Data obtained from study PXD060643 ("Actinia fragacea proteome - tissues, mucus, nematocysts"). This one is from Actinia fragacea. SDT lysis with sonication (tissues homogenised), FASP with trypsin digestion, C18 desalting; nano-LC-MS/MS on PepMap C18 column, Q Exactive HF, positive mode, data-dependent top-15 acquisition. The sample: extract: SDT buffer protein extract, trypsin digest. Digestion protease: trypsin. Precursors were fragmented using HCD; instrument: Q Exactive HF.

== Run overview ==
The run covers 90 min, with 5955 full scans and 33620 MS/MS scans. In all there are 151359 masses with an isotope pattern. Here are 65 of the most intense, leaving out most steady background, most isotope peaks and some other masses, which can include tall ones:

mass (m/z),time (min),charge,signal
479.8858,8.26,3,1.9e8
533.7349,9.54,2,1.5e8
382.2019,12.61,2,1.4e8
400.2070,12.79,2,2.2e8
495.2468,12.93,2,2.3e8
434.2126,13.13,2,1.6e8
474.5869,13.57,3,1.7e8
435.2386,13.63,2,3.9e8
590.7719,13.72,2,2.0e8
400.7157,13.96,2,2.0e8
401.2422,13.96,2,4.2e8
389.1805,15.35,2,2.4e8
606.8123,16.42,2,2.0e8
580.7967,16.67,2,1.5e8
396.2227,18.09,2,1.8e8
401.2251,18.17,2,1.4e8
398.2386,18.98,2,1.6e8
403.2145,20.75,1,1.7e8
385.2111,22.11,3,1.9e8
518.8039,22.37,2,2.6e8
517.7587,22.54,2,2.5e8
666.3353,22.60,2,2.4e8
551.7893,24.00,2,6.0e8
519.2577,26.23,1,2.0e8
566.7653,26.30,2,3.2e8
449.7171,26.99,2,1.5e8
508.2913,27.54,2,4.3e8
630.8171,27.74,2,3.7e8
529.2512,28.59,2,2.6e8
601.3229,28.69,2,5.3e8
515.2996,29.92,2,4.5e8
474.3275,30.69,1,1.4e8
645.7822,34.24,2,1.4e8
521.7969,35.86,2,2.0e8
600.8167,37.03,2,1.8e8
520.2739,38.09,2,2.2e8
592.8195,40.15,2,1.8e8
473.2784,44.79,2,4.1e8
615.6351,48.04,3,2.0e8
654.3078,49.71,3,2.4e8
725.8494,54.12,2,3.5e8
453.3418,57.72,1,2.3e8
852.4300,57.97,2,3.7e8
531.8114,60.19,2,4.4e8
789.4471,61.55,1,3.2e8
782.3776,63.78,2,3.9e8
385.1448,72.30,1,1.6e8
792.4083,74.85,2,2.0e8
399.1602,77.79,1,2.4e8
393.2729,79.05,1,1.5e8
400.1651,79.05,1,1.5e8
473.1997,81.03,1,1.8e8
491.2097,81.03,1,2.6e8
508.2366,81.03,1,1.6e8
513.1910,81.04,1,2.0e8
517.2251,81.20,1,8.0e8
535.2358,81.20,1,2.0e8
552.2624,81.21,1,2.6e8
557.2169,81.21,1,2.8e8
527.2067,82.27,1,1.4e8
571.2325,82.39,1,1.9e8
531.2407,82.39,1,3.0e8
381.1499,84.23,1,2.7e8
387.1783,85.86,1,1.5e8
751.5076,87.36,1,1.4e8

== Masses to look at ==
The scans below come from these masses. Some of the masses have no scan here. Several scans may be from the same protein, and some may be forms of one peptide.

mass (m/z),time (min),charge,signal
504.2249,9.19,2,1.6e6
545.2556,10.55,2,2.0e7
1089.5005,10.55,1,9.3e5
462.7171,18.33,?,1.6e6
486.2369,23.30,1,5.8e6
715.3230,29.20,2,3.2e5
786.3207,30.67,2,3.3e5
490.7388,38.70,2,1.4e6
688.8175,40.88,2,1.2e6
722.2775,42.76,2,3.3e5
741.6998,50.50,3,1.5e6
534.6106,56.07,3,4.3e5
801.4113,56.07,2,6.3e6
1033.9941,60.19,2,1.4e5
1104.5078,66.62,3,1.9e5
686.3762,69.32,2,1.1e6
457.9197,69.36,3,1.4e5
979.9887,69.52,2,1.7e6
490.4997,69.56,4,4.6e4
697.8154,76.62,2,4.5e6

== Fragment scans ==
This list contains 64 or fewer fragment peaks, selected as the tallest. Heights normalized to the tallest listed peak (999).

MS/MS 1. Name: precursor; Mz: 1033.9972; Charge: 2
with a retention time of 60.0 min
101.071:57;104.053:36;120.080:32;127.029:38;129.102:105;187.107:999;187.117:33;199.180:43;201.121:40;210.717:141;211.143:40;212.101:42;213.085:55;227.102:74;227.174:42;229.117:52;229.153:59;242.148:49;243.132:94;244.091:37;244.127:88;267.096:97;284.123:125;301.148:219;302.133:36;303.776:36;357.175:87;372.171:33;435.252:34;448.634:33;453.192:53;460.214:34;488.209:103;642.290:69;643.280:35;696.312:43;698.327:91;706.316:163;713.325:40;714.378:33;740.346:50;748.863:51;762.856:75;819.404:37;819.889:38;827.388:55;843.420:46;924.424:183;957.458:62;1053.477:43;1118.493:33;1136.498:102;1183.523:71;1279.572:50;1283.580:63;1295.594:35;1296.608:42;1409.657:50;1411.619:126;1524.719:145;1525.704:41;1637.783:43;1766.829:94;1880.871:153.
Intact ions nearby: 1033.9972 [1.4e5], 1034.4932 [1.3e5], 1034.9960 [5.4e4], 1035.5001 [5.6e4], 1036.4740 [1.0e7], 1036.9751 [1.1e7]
Suggested sequence: VEDKPEPEPDFQLLENPA (prob. 0.99)
Matched peaks: 101.07 [immonium Q]; 120.08 [immonium F]; 187.11 [y2]; 199.18 [internal LL-CO]; 201.12 [a2]; 212.10 [internal NP]; 213.09 [internal PD]; 227.10 [internal PE]; 227.17 [internal LL]; 229.12 [b2]; 242.15 [internal QL]; 243.13 [internal LE]; 244.09 [internal EN]; 244.13 [internal DK]; 284.12 [y3-NH3]; 301.15 [y3]; 357.18 [internal LEN]; 453.19 [internal PEPE]; 488.21 [internal PDFQ]; 642.29 [b11++]; 698.33 [b6]; 706.32 [b12++]; 714.38 [internal PDFQLL]; 762.86 [b13++]; 819.40 [b14++]; 924.42 [b8]; 1118.49 [b10-H2O]; 1136.50 [b10]; 1283.58 [b11]; 1411.62 [b12]; 1524.72 [b13]; 1637.78 [b14]; 1766.83 [b15]; 1880.87 [b16]

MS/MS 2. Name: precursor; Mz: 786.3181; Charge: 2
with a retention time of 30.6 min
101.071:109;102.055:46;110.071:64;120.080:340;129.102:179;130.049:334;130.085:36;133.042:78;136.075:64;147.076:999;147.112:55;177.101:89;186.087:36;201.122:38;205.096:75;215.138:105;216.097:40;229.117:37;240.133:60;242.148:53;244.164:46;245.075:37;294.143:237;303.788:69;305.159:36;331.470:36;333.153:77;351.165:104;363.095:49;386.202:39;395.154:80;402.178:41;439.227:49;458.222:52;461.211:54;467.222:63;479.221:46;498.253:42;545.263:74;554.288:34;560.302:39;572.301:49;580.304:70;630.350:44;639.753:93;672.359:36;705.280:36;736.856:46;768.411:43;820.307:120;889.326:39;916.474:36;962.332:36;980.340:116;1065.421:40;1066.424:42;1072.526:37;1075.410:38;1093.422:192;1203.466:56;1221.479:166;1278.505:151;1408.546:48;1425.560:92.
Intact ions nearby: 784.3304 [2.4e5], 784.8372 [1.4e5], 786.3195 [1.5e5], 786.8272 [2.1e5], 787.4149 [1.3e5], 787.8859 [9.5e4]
Suggested sequence: KEAESC[+57.0215]DC[+57.0215]LQGFQ (prob. 0.90)
Matched peaks: 101.07 [immonium Q]; 102.06 [immonium E]; 120.08 [immonium F]; 130.05 [y1-NH3]; 133.04 [immonium C(cam)]; 147.08 [y1]; 177.10 [internal GF-CO]; 186.09 [internal QG]; 205.10 [internal GF]; 240.13 [b2-H2O]; 242.15 [internal LQ]; 294.14 [y2]; 333.15 [y3-H2O]; 351.17 [y3]; 363.10 [internal SC[+57.0215]D]; 402.18 [internal C[+57.0215]LQ]; 458.22 [b4]; 461.21 [y4-H2O]; 479.22 [y4]; 639.75 [b11++]; 705.28 [b6]; 820.31 [b7]; 962.33 [b8-H2O]; 980.34 [b8]; 1065.42 [a9]; 1066.42 [a9 isotope]; 1075.41 [b9-H2O]; 1093.42 [b9]; 1203.47 [b10-H2O]; 1221.48 [b10]; 1278.51 [b11]; 1408.55 [b12-NH3]; 1425.56 [b12]

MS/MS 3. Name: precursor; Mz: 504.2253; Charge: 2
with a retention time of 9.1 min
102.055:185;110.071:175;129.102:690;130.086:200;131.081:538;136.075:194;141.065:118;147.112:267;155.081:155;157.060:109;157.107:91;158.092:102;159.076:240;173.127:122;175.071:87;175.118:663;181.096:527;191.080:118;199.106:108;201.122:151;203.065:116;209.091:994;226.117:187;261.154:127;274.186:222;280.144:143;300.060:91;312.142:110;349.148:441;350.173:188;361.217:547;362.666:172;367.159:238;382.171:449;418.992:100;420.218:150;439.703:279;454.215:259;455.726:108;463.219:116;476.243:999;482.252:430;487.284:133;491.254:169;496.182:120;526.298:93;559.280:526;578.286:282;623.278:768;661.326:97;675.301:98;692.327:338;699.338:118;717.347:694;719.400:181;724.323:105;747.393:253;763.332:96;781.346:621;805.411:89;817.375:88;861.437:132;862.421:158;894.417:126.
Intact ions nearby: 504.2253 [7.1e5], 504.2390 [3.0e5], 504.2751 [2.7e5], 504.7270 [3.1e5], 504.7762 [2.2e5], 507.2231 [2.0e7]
Suggested sequence: EPGTM[+15.9949]DSVR (prob. 0.99)
Matched peaks: 102.06 [a1]; 131.08 [internal GT-CO]; 141.07 [internal GT-H2O]; 155.08 [internal PG]; 157.11 [y1-H2O]; 158.09 [y1-NH3]; 159.08 [internal GT]; 175.07 [internal DS-CO]; 175.12 [y1]; 199.11 [a2]; 203.07 [internal DS]; 209.09 [b2-H2O]; 274.19 [y2]; 280.14 [y5-CH4SO++]; 312.14 [y5++]; 361.22 [y3]; 362.67 [y6++]; 367.16 [b4-H2O]; 382.17 [y7-H2O++]; 439.70 [y8++]; 476.24 [y4]; 559.28 [y5-CH4SO]; 623.28 [y5]; 717.35 [y7-CH4SO]; 724.32 [y6]; 763.33 [y7-H2O]; 781.35 [y7]

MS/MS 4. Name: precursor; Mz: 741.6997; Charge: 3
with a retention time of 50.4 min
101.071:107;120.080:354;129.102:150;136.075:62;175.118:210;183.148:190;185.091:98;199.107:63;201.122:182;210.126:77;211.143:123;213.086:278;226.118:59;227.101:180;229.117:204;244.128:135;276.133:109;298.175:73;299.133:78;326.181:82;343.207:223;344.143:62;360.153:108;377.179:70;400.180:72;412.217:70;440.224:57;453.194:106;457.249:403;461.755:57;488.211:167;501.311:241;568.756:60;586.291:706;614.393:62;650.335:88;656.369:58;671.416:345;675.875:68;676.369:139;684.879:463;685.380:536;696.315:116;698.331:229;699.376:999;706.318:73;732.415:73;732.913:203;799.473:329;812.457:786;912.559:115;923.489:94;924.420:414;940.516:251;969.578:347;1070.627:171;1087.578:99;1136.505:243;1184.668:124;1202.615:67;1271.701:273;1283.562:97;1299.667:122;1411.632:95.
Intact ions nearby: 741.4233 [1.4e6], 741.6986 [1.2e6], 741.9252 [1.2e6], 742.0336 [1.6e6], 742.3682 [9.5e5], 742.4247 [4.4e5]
Compared with scan 1, the neutral mass is about 156.10 Da heavier. The peaks in common include that scan's b2, b6, b8, b10, b11, b12 and b12++. Shifted by that mass: that scan's y2 to 343.21 (y3 here), y3 to 457.25 (y4 here).
Suggested sequence: VEDKPEPEPDFQLLENPAR (prob. 0.99)
Matched peaks: 101.07 [immonium Q]; 120.08 [immonium F]; 175.12 [y1]; 185.09 [internal PD-CO]; 199.11 [internal PE-CO]; 201.12 [a2]; 213.09 [internal PD]; 227.10 [internal PE]; 229.12 [b2]; 244.13 [internal DK]; 276.13 [internal FQ]; 326.18 [y3-NH3]; 343.21 [y3]; 344.14 [b3]; 360.15 [internal PDF]; 440.22 [y4-NH3]; 453.19 [internal PEPE]; 457.25 [y4]; 461.76 [y8-H2O++]; 488.21 [internal PDFQ]; 568.76 [b10++]; 586.29 [y5]; 650.34 [y11++]; 698.33 [b6]; 699.38 [y6]; 706.32 [b12++]; 812.46 [y7]; 923.49 [y8-NH3]; 924.42 [b8]; 940.52 [y8]; 1087.58 [y9]; 1136.51 [b10]; 1202.62 [y10]; 1283.56 [b11]; 1299.67 [y11]; 1411.63 [b12]
Apparently also in the isolation window: LPSNTGLQGIGGIVR, 2+, precursor 741.42. Ions: 211.14 [b2]; 298.18 [b3]; 412.22 [b4]; 501.31 [y5]; 614.39 [y6]; 671.42 [y7]; 799.47 [y8]; 912.56 [y9]; 969.58 [y10]; 1070.63 [y11]; 1184.67 [y12]; 1271.70 [y13]

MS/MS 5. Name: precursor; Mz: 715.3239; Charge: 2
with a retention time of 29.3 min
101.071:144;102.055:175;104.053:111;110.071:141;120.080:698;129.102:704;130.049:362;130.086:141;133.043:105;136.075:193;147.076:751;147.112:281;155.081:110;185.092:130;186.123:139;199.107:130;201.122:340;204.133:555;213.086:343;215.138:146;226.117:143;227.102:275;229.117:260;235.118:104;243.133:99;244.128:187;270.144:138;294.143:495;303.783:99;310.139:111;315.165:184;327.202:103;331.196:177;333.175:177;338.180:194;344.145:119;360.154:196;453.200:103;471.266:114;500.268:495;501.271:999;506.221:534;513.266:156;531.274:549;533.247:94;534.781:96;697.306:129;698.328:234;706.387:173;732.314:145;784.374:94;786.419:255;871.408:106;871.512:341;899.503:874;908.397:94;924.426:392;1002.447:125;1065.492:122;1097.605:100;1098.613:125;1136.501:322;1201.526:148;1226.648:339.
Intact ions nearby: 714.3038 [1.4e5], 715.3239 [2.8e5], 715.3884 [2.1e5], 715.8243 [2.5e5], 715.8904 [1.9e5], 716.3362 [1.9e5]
Against scan 1, the neutral mass is about 637.35 Da lighter. The peaks in common include scan 1's b2, b6, b8 and b10.
Suggested sequence: VEDKPEPEPDFQ (prob. 0.99)
Matched peaks: 101.07 [immonium Q]; 102.06 [immonium E]; 120.08 [immonium F]; 130.05 [y1-NH3]; 147.08 [y1]; 201.12 [a2]; 229.12 [b2]; 294.14 [y2]; 344.15 [b3]; 360.15 [internal PDF]; 506.22 [y4]; 698.33 [b6]; 732.31 [y6]; 924.43 [b8]; 1136.50 [b10]; 1201.53 [y10]

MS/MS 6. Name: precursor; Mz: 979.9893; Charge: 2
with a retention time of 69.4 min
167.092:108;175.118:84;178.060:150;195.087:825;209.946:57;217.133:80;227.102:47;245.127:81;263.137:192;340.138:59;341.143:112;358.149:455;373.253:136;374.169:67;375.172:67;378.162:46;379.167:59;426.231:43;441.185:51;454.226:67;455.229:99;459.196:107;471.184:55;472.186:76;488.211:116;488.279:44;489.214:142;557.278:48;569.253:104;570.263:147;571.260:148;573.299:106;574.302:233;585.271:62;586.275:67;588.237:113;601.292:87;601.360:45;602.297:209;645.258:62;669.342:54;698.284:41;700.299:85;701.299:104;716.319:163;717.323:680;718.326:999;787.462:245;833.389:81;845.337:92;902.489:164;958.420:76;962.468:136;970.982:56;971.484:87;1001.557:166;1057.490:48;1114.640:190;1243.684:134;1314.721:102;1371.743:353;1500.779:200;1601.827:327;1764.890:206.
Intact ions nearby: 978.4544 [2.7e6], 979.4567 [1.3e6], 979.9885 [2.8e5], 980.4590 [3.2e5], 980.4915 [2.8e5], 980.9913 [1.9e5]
Suggested sequence: GHYTEGAELVDSVLDVVR (prob. 0.99)
Matched peaks: 167.09 [a2]; 175.12 [y1]; 195.09 [b2]; 340.14 [b3-H2O]; 358.15 [b3]; 373.25 [y3]; 441.19 [b4-H2O]; 459.20 [b4]; 488.28 [y4]; 588.24 [b5]; 601.36 [y5]; 645.26 [b6]; 698.28 [b7-H2O]; 787.46 [y7]; 845.34 [b8]; 902.49 [y8]; 958.42 [b9]; 970.98 [precursor-H2O++]; 971.48 [precursor-NH3++]; 1001.56 [y9]; 1057.49 [b10]; 1114.64 [y10]; 1243.68 [y11]; 1314.72 [y12]; 1371.74 [y13]; 1500.78 [y14]; 1601.83 [y15]; 1764.89 [y16]

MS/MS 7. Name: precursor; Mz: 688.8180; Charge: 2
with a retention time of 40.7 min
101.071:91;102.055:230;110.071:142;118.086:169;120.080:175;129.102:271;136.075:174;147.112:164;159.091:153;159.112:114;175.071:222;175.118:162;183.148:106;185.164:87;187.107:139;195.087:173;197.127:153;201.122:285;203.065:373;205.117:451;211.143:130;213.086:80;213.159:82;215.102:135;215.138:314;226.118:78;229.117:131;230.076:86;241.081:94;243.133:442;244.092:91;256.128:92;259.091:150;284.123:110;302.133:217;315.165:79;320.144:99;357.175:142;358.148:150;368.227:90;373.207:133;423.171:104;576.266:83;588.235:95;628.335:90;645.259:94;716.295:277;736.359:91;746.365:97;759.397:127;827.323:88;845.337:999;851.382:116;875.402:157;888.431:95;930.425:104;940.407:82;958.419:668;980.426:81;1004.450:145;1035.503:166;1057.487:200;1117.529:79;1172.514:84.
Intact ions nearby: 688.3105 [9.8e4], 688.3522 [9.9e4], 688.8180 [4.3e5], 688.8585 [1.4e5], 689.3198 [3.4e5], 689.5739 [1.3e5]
Compared with scan 6, the neutral mass is about 582.34 Da lighter. Recurring here: scan 6's b2, b3, b5, b6, b8, b9 and b10. Moved by the same mass: that scan's y7 to 205.12 (y2 here), y8 to 320.14 (y3 here).
Suggested sequence: GHYTEGAELVDSV (prob. 0.99)
Matched peaks: 102.06 [immonium E]; 110.07 [immonium H]; 118.09 [y1]; 136.08 [immonium Y]; 175.07 [internal DS-CO]; 185.16 [internal LV-CO]; 187.11 [y2-H2O]; 195.09 [b2]; 203.07 [internal DS]; 205.12 [y2]; 213.16 [internal LV]; 215.10 [internal VD]; 215.14 [internal EL-CO]; 243.13 [internal EL]; 302.13 [y3-H2O]; 320.14 [y3]; 358.15 [b3]; 423.17 [b8++]; 588.24 [b5]; 645.26 [b6]; 716.30 [b7]; 827.32 [b8-H2O]; 845.34 [b8]; 930.43 [a9]; 940.41 [b9-H2O]; 958.42 [b9]; 1057.49 [b10]; 1172.51 [b11]

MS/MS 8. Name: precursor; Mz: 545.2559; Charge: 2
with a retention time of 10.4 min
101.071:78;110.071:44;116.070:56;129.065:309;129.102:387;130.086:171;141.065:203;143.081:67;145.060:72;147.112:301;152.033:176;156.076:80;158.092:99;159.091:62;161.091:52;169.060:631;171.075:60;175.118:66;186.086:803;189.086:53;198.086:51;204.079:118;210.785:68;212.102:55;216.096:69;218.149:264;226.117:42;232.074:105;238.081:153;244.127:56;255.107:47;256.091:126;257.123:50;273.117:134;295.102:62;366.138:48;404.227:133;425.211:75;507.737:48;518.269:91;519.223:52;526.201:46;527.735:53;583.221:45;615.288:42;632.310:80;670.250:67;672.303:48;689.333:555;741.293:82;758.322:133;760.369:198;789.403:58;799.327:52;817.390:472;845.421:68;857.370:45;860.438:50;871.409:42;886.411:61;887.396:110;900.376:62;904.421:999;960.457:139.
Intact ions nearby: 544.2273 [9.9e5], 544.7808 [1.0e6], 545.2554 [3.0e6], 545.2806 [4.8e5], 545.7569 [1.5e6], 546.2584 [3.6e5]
Suggested sequence: GQSGAGNNWAK (prob. 0.99)
Matched peaks: 101.07 [immonium Q]; 129.07 [internal GA]; 129.10 [y1-H2O]; 130.09 [y1-NH3]; 145.06 [internal SG]; 147.11 [y1]; 158.09 [a2]; 159.09 [immonium W]; 169.06 [b2-NH3]; 186.09 [b2]; 198.09 [internal QS-H2O]; 216.10 [internal QS]; 218.15 [y2]; 255.11 [b3-H2O]; 256.09 [b3-NH3]; 273.12 [b3]; 404.23 [y3]; 507.74 [y10-H2O++]; 518.27 [y4]; 615.29 [y5-NH3]; 632.31 [y5]; 672.30 [y6-NH3]; 689.33 [y6]; 760.37 [y7]; 817.39 [y8]; 886.41 [y9-H2O]; 887.40 [y9-NH3]; 904.42 [y9]

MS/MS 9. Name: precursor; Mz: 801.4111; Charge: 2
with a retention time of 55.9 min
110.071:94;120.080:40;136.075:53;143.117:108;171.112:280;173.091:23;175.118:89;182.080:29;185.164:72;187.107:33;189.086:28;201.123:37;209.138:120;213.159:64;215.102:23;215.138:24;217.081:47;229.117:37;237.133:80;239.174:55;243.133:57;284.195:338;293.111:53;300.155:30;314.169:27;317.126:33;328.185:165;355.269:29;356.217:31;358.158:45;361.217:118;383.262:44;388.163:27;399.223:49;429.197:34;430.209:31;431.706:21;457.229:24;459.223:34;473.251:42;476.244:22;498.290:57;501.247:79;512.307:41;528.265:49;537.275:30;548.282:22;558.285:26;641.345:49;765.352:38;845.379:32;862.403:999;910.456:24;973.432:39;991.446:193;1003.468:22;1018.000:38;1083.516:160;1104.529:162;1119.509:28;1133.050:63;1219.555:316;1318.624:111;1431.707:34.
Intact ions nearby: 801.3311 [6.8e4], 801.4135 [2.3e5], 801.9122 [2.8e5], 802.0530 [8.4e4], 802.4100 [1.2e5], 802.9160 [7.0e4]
Relative to scan 3, this peptide measures about 594.37 Da heavier. The peaks in common include that scan's y1, y3 and y4.
Suggested sequence: AVLVDLEPGTMDSVR (prob. 0.99)
Matched peaks: 143.12 [a2]; 171.11 [b2]; 175.12 [y1]; 185.16 [internal VL-CO]; 187.11 [internal SV]; 201.12 [internal DL-CO]; 213.16 [internal VL]; 215.10 [internal VD]; 215.14 [internal LE-CO]; 229.12 [internal DL]; 243.13 [internal LE]; 284.20 [b3]; 328.19 [internal LVD]; 355.27 [a4]; 358.16 [internal DLE]; 361.22 [y3]; 383.26 [b4]; 431.71 [y8++]; 457.23 [internal VDLE]; 476.24 [y4]; 498.29 [b5]; 765.35 [y7]; 845.38 [y8-NH3]; 862.40 [y8]; 973.43 [y9-H2O]; 991.45 [y9]; 1104.53 [y10]; 1219.56 [y11]; 1318.62 [y12]; 1431.71 [y13]

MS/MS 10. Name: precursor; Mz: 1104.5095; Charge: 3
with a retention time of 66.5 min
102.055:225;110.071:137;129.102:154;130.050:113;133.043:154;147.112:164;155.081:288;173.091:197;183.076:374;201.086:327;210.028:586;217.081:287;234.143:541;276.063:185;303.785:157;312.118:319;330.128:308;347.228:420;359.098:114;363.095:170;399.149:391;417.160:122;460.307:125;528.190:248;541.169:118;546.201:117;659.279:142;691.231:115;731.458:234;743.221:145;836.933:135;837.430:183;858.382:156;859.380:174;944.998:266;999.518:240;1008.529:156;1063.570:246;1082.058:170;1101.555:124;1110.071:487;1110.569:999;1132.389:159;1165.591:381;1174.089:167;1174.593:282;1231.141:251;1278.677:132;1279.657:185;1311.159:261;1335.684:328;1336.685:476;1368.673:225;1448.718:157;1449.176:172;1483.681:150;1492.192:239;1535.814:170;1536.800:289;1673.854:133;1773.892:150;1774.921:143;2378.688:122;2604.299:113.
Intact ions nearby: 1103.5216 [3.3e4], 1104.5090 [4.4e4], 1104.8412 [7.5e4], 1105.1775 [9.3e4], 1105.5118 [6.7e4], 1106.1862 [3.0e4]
Suggested sequence: EAESC[+57.0215]DC[+57.0215]LQGFQLTHSLGGGTGSGMGTLLISK (prob. 0.99)
Matched peaks: 102.06 [a1]; 110.07 [immonium H]; 129.10 [y1-H2O]; 133.04 [immonium C(cam)]; 147.11 [y1]; 173.09 [a2]; 183.08 [b2-H2O]; 201.09 [b2]; 217.08 [internal ES]; 234.14 [y2]; 276.06 [internal C[+57.0215]D]; 312.12 [b3-H2O]; 330.13 [b3]; 347.23 [y3]; 363.10 [internal SC[+57.0215]D]; 399.15 [b4-H2O]; 417.16 [b4]; 460.31 [y4]; 731.46 [y7]; 836.93 [y18++]; 837.43 [y18++ isotope]; 999.52 [y21-NH3++]; 1063.57 [y11]; 1101.56 [y23-NH3++]; 1110.07 [y23++]; 1110.57 [y23++ isotope]; 1132.39 [b10-H2O]; 1165.59 [y24-NH3++]; 1174.09 [y24++]; 1174.59 [y24++ isotope]; 1278.68 [y14]; 1335.68 [y15]; 1336.69 [y15 isotope]; 1535.81 [y17]; 1773.89 [y19]

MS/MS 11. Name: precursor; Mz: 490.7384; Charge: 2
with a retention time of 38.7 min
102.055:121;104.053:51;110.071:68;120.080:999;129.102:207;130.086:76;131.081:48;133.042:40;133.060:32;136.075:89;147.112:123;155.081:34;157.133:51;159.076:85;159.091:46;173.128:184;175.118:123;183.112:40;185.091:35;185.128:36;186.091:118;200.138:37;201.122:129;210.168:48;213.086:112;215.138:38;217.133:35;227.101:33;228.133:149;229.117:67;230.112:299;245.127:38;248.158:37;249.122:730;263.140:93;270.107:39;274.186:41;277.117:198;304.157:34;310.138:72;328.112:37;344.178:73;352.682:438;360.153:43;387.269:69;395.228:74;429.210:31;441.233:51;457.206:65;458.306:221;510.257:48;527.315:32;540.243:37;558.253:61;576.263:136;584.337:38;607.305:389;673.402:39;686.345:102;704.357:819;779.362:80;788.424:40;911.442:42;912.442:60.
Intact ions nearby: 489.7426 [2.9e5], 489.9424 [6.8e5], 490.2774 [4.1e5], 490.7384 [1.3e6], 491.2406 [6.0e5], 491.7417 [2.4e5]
Suggested sequence: FEPPDFTK (prob. 0.99)
Matched peaks: 102.06 [immonium E]; 120.08 [immonium F]; 129.10 [y1-H2O]; 130.09 [y1-NH3]; 147.11 [y1]; 185.09 [internal PD-CO]; 213.09 [internal PD]; 227.10 [internal EP]; 248.16 [y2]; 249.12 [a2]; 277.12 [b2]; 304.16 [y5++]; 310.14 [internal PPD]; 352.68 [y6++]; 360.15 [internal PDF]; 395.23 [y3]; 457.21 [internal PPDF]; 510.26 [y4]; 558.25 [internal PPDFT]; 607.31 [y5]; 686.35 [y6-H2O]; 704.36 [y6]

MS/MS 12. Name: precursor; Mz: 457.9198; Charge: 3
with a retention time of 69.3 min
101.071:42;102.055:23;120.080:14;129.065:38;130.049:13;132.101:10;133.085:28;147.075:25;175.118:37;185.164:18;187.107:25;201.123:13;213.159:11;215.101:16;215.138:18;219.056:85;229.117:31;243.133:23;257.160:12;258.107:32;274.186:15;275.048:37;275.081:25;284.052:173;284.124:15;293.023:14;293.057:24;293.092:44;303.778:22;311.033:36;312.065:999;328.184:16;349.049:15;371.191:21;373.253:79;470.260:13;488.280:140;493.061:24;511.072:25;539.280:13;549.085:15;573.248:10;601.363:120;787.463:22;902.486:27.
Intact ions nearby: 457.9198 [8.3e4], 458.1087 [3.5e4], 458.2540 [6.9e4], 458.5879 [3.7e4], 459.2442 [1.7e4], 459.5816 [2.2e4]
Compared with scan 6, this peptide measures about 587.23 Da lighter. The peaks in common include scan 6's y1, y3, y4, y5, y7 and y8. Moved by the same mass: scan 6's b8 to 258.11 (b3 here), b9 to 371.19 (b4 here), b10 to 470.26 (b5 here).
Suggested sequence: GAELVDSVLDVVR (prob. 0.99)
Matched peaks: 101.07 [a2]; 102.06 [immonium E]; 129.07 [b2]; 175.12 [y1]; 257.16 [y2-NH3]; 258.11 [b3]; 274.19 [y2]; 328.18 [internal LVD]; 371.19 [b4]; 373.25 [y3]; 470.26 [b5]; 488.28 [y4]; 601.36 [y5]; 787.46 [y7]; 902.49 [y8]

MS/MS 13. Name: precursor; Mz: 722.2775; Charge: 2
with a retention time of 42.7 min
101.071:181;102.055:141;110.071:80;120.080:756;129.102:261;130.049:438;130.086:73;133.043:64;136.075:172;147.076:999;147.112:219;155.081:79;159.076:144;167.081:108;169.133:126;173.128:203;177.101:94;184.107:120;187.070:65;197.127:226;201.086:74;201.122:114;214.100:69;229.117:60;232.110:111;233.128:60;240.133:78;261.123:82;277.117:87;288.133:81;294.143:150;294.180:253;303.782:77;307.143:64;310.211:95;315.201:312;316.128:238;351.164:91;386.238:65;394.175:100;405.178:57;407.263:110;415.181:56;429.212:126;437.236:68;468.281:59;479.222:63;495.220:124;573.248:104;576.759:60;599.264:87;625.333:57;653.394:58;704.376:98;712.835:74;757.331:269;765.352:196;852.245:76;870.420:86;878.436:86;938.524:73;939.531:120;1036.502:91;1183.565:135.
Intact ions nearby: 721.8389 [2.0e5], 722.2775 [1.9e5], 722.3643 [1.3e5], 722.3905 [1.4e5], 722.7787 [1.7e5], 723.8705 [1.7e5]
Against scan 2, the neutral mass is about 128.08 Da lighter. Shared peaks include scan 2's y1, y2, y3 and y4. Moved by the same mass: scan 2's b8 to 852.25 (b7 here).
Suggested sequence: EAESC[+57.0215]DC[+57.0215]LQGFQ (prob. 0.98)
Matched peaks: 101.07 [immonium Q]; 102.06 [a1]; 120.08 [immonium F]; 130.05 [y1-NH3]; 133.04 [immonium C(cam)]; 147.08 [y1]; 201.09 [b2]; 277.12 [y2-NH3]; 294.14 [y2]; 351.16 [y3]; 479.22 [y4]; 852.25 [b7]

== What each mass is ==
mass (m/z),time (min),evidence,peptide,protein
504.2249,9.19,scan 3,EPGTM[+15.9949]DSVR,Tubulin beta chain (A0A6P8IPW0)
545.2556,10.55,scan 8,GQSGAGNNWAK,Tubulin beta chain (A0A6P8IPW0)
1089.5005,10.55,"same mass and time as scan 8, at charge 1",GQSGAGNNWAK,Tubulin beta chain (A0A6P8IPW0)
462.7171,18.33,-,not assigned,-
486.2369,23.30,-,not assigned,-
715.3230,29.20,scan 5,VEDKPEPEPDFQ,26S proteasome non-ATPase regulatory subunit 1 (A0A6P8I2Z3)
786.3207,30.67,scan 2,KEAESC[+57.0215]DC[+57.0215]LQGFQ,Tubulin beta chain (A0A6P8IPW0)
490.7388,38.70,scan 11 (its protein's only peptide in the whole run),FEPPDFTK,Uncharacterized protein LOC116302490 isoform X2 (A0A6P8IM15) (rests on one peptide)
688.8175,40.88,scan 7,GHYTEGAELVDSV,Tubulin beta chain (A0A6P8IPW0)
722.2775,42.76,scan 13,EAESC[+57.0215]DC[+57.0215]LQGFQ,Tubulin beta chain (A0A6P8IPW0)
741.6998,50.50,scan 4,VEDKPEPEPDFQLLENPAR,26S proteasome non-ATPase regulatory subunit 1 (A0A6P8I2Z3)
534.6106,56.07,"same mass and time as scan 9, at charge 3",AVLVDLEPGTMDSVR,Tubulin beta chain (A0A6P8IPW0)
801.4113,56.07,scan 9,AVLVDLEPGTMDSVR,Tubulin beta chain (A0A6P8IPW0)
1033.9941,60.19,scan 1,VEDKPEPEPDFQLLENPA,26S proteasome non-ATPase regulatory subunit 1 (A0A6P8I2Z3)
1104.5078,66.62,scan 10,EAESC[+57.0215]DC[+57.0215]LQGFQLTHSLGGGTGSGMGTLLISK,Tubulin beta chain (A0A6P8IPW0)
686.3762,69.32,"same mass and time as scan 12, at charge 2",GAELVDSVLDVVR,Tubulin beta chain (A0A6P8IPW0)
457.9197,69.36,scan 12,GAELVDSVLDVVR,Tubulin beta chain (A0A6P8IPW0)
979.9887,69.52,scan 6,GHYTEGAELVDSVLDVVR,Tubulin beta chain (A0A6P8IPW0)
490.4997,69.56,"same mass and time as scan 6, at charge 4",GHYTEGAELVDSVLDVVR,Tubulin beta chain (A0A6P8IPW0)
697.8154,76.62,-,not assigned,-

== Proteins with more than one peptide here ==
- Scans 1, 4 and 5: 3 peptides of 26S proteasome non-ATPase regulatory subunit 1 (LOC116295565, A0A6P8I2Z3, Actinia tenebrosa). These scans cover residues 932-950 of its 1023 residues.
- Scans 2, 3, 6, 7, 8, 9, 10, 12 and 13: 9 peptides of Tubulin beta chain (LOC116303497, A0A6P8IPW0, Actinia tenebrosa). These scans cover residues 63-77 and 93-154 of its 447 residues.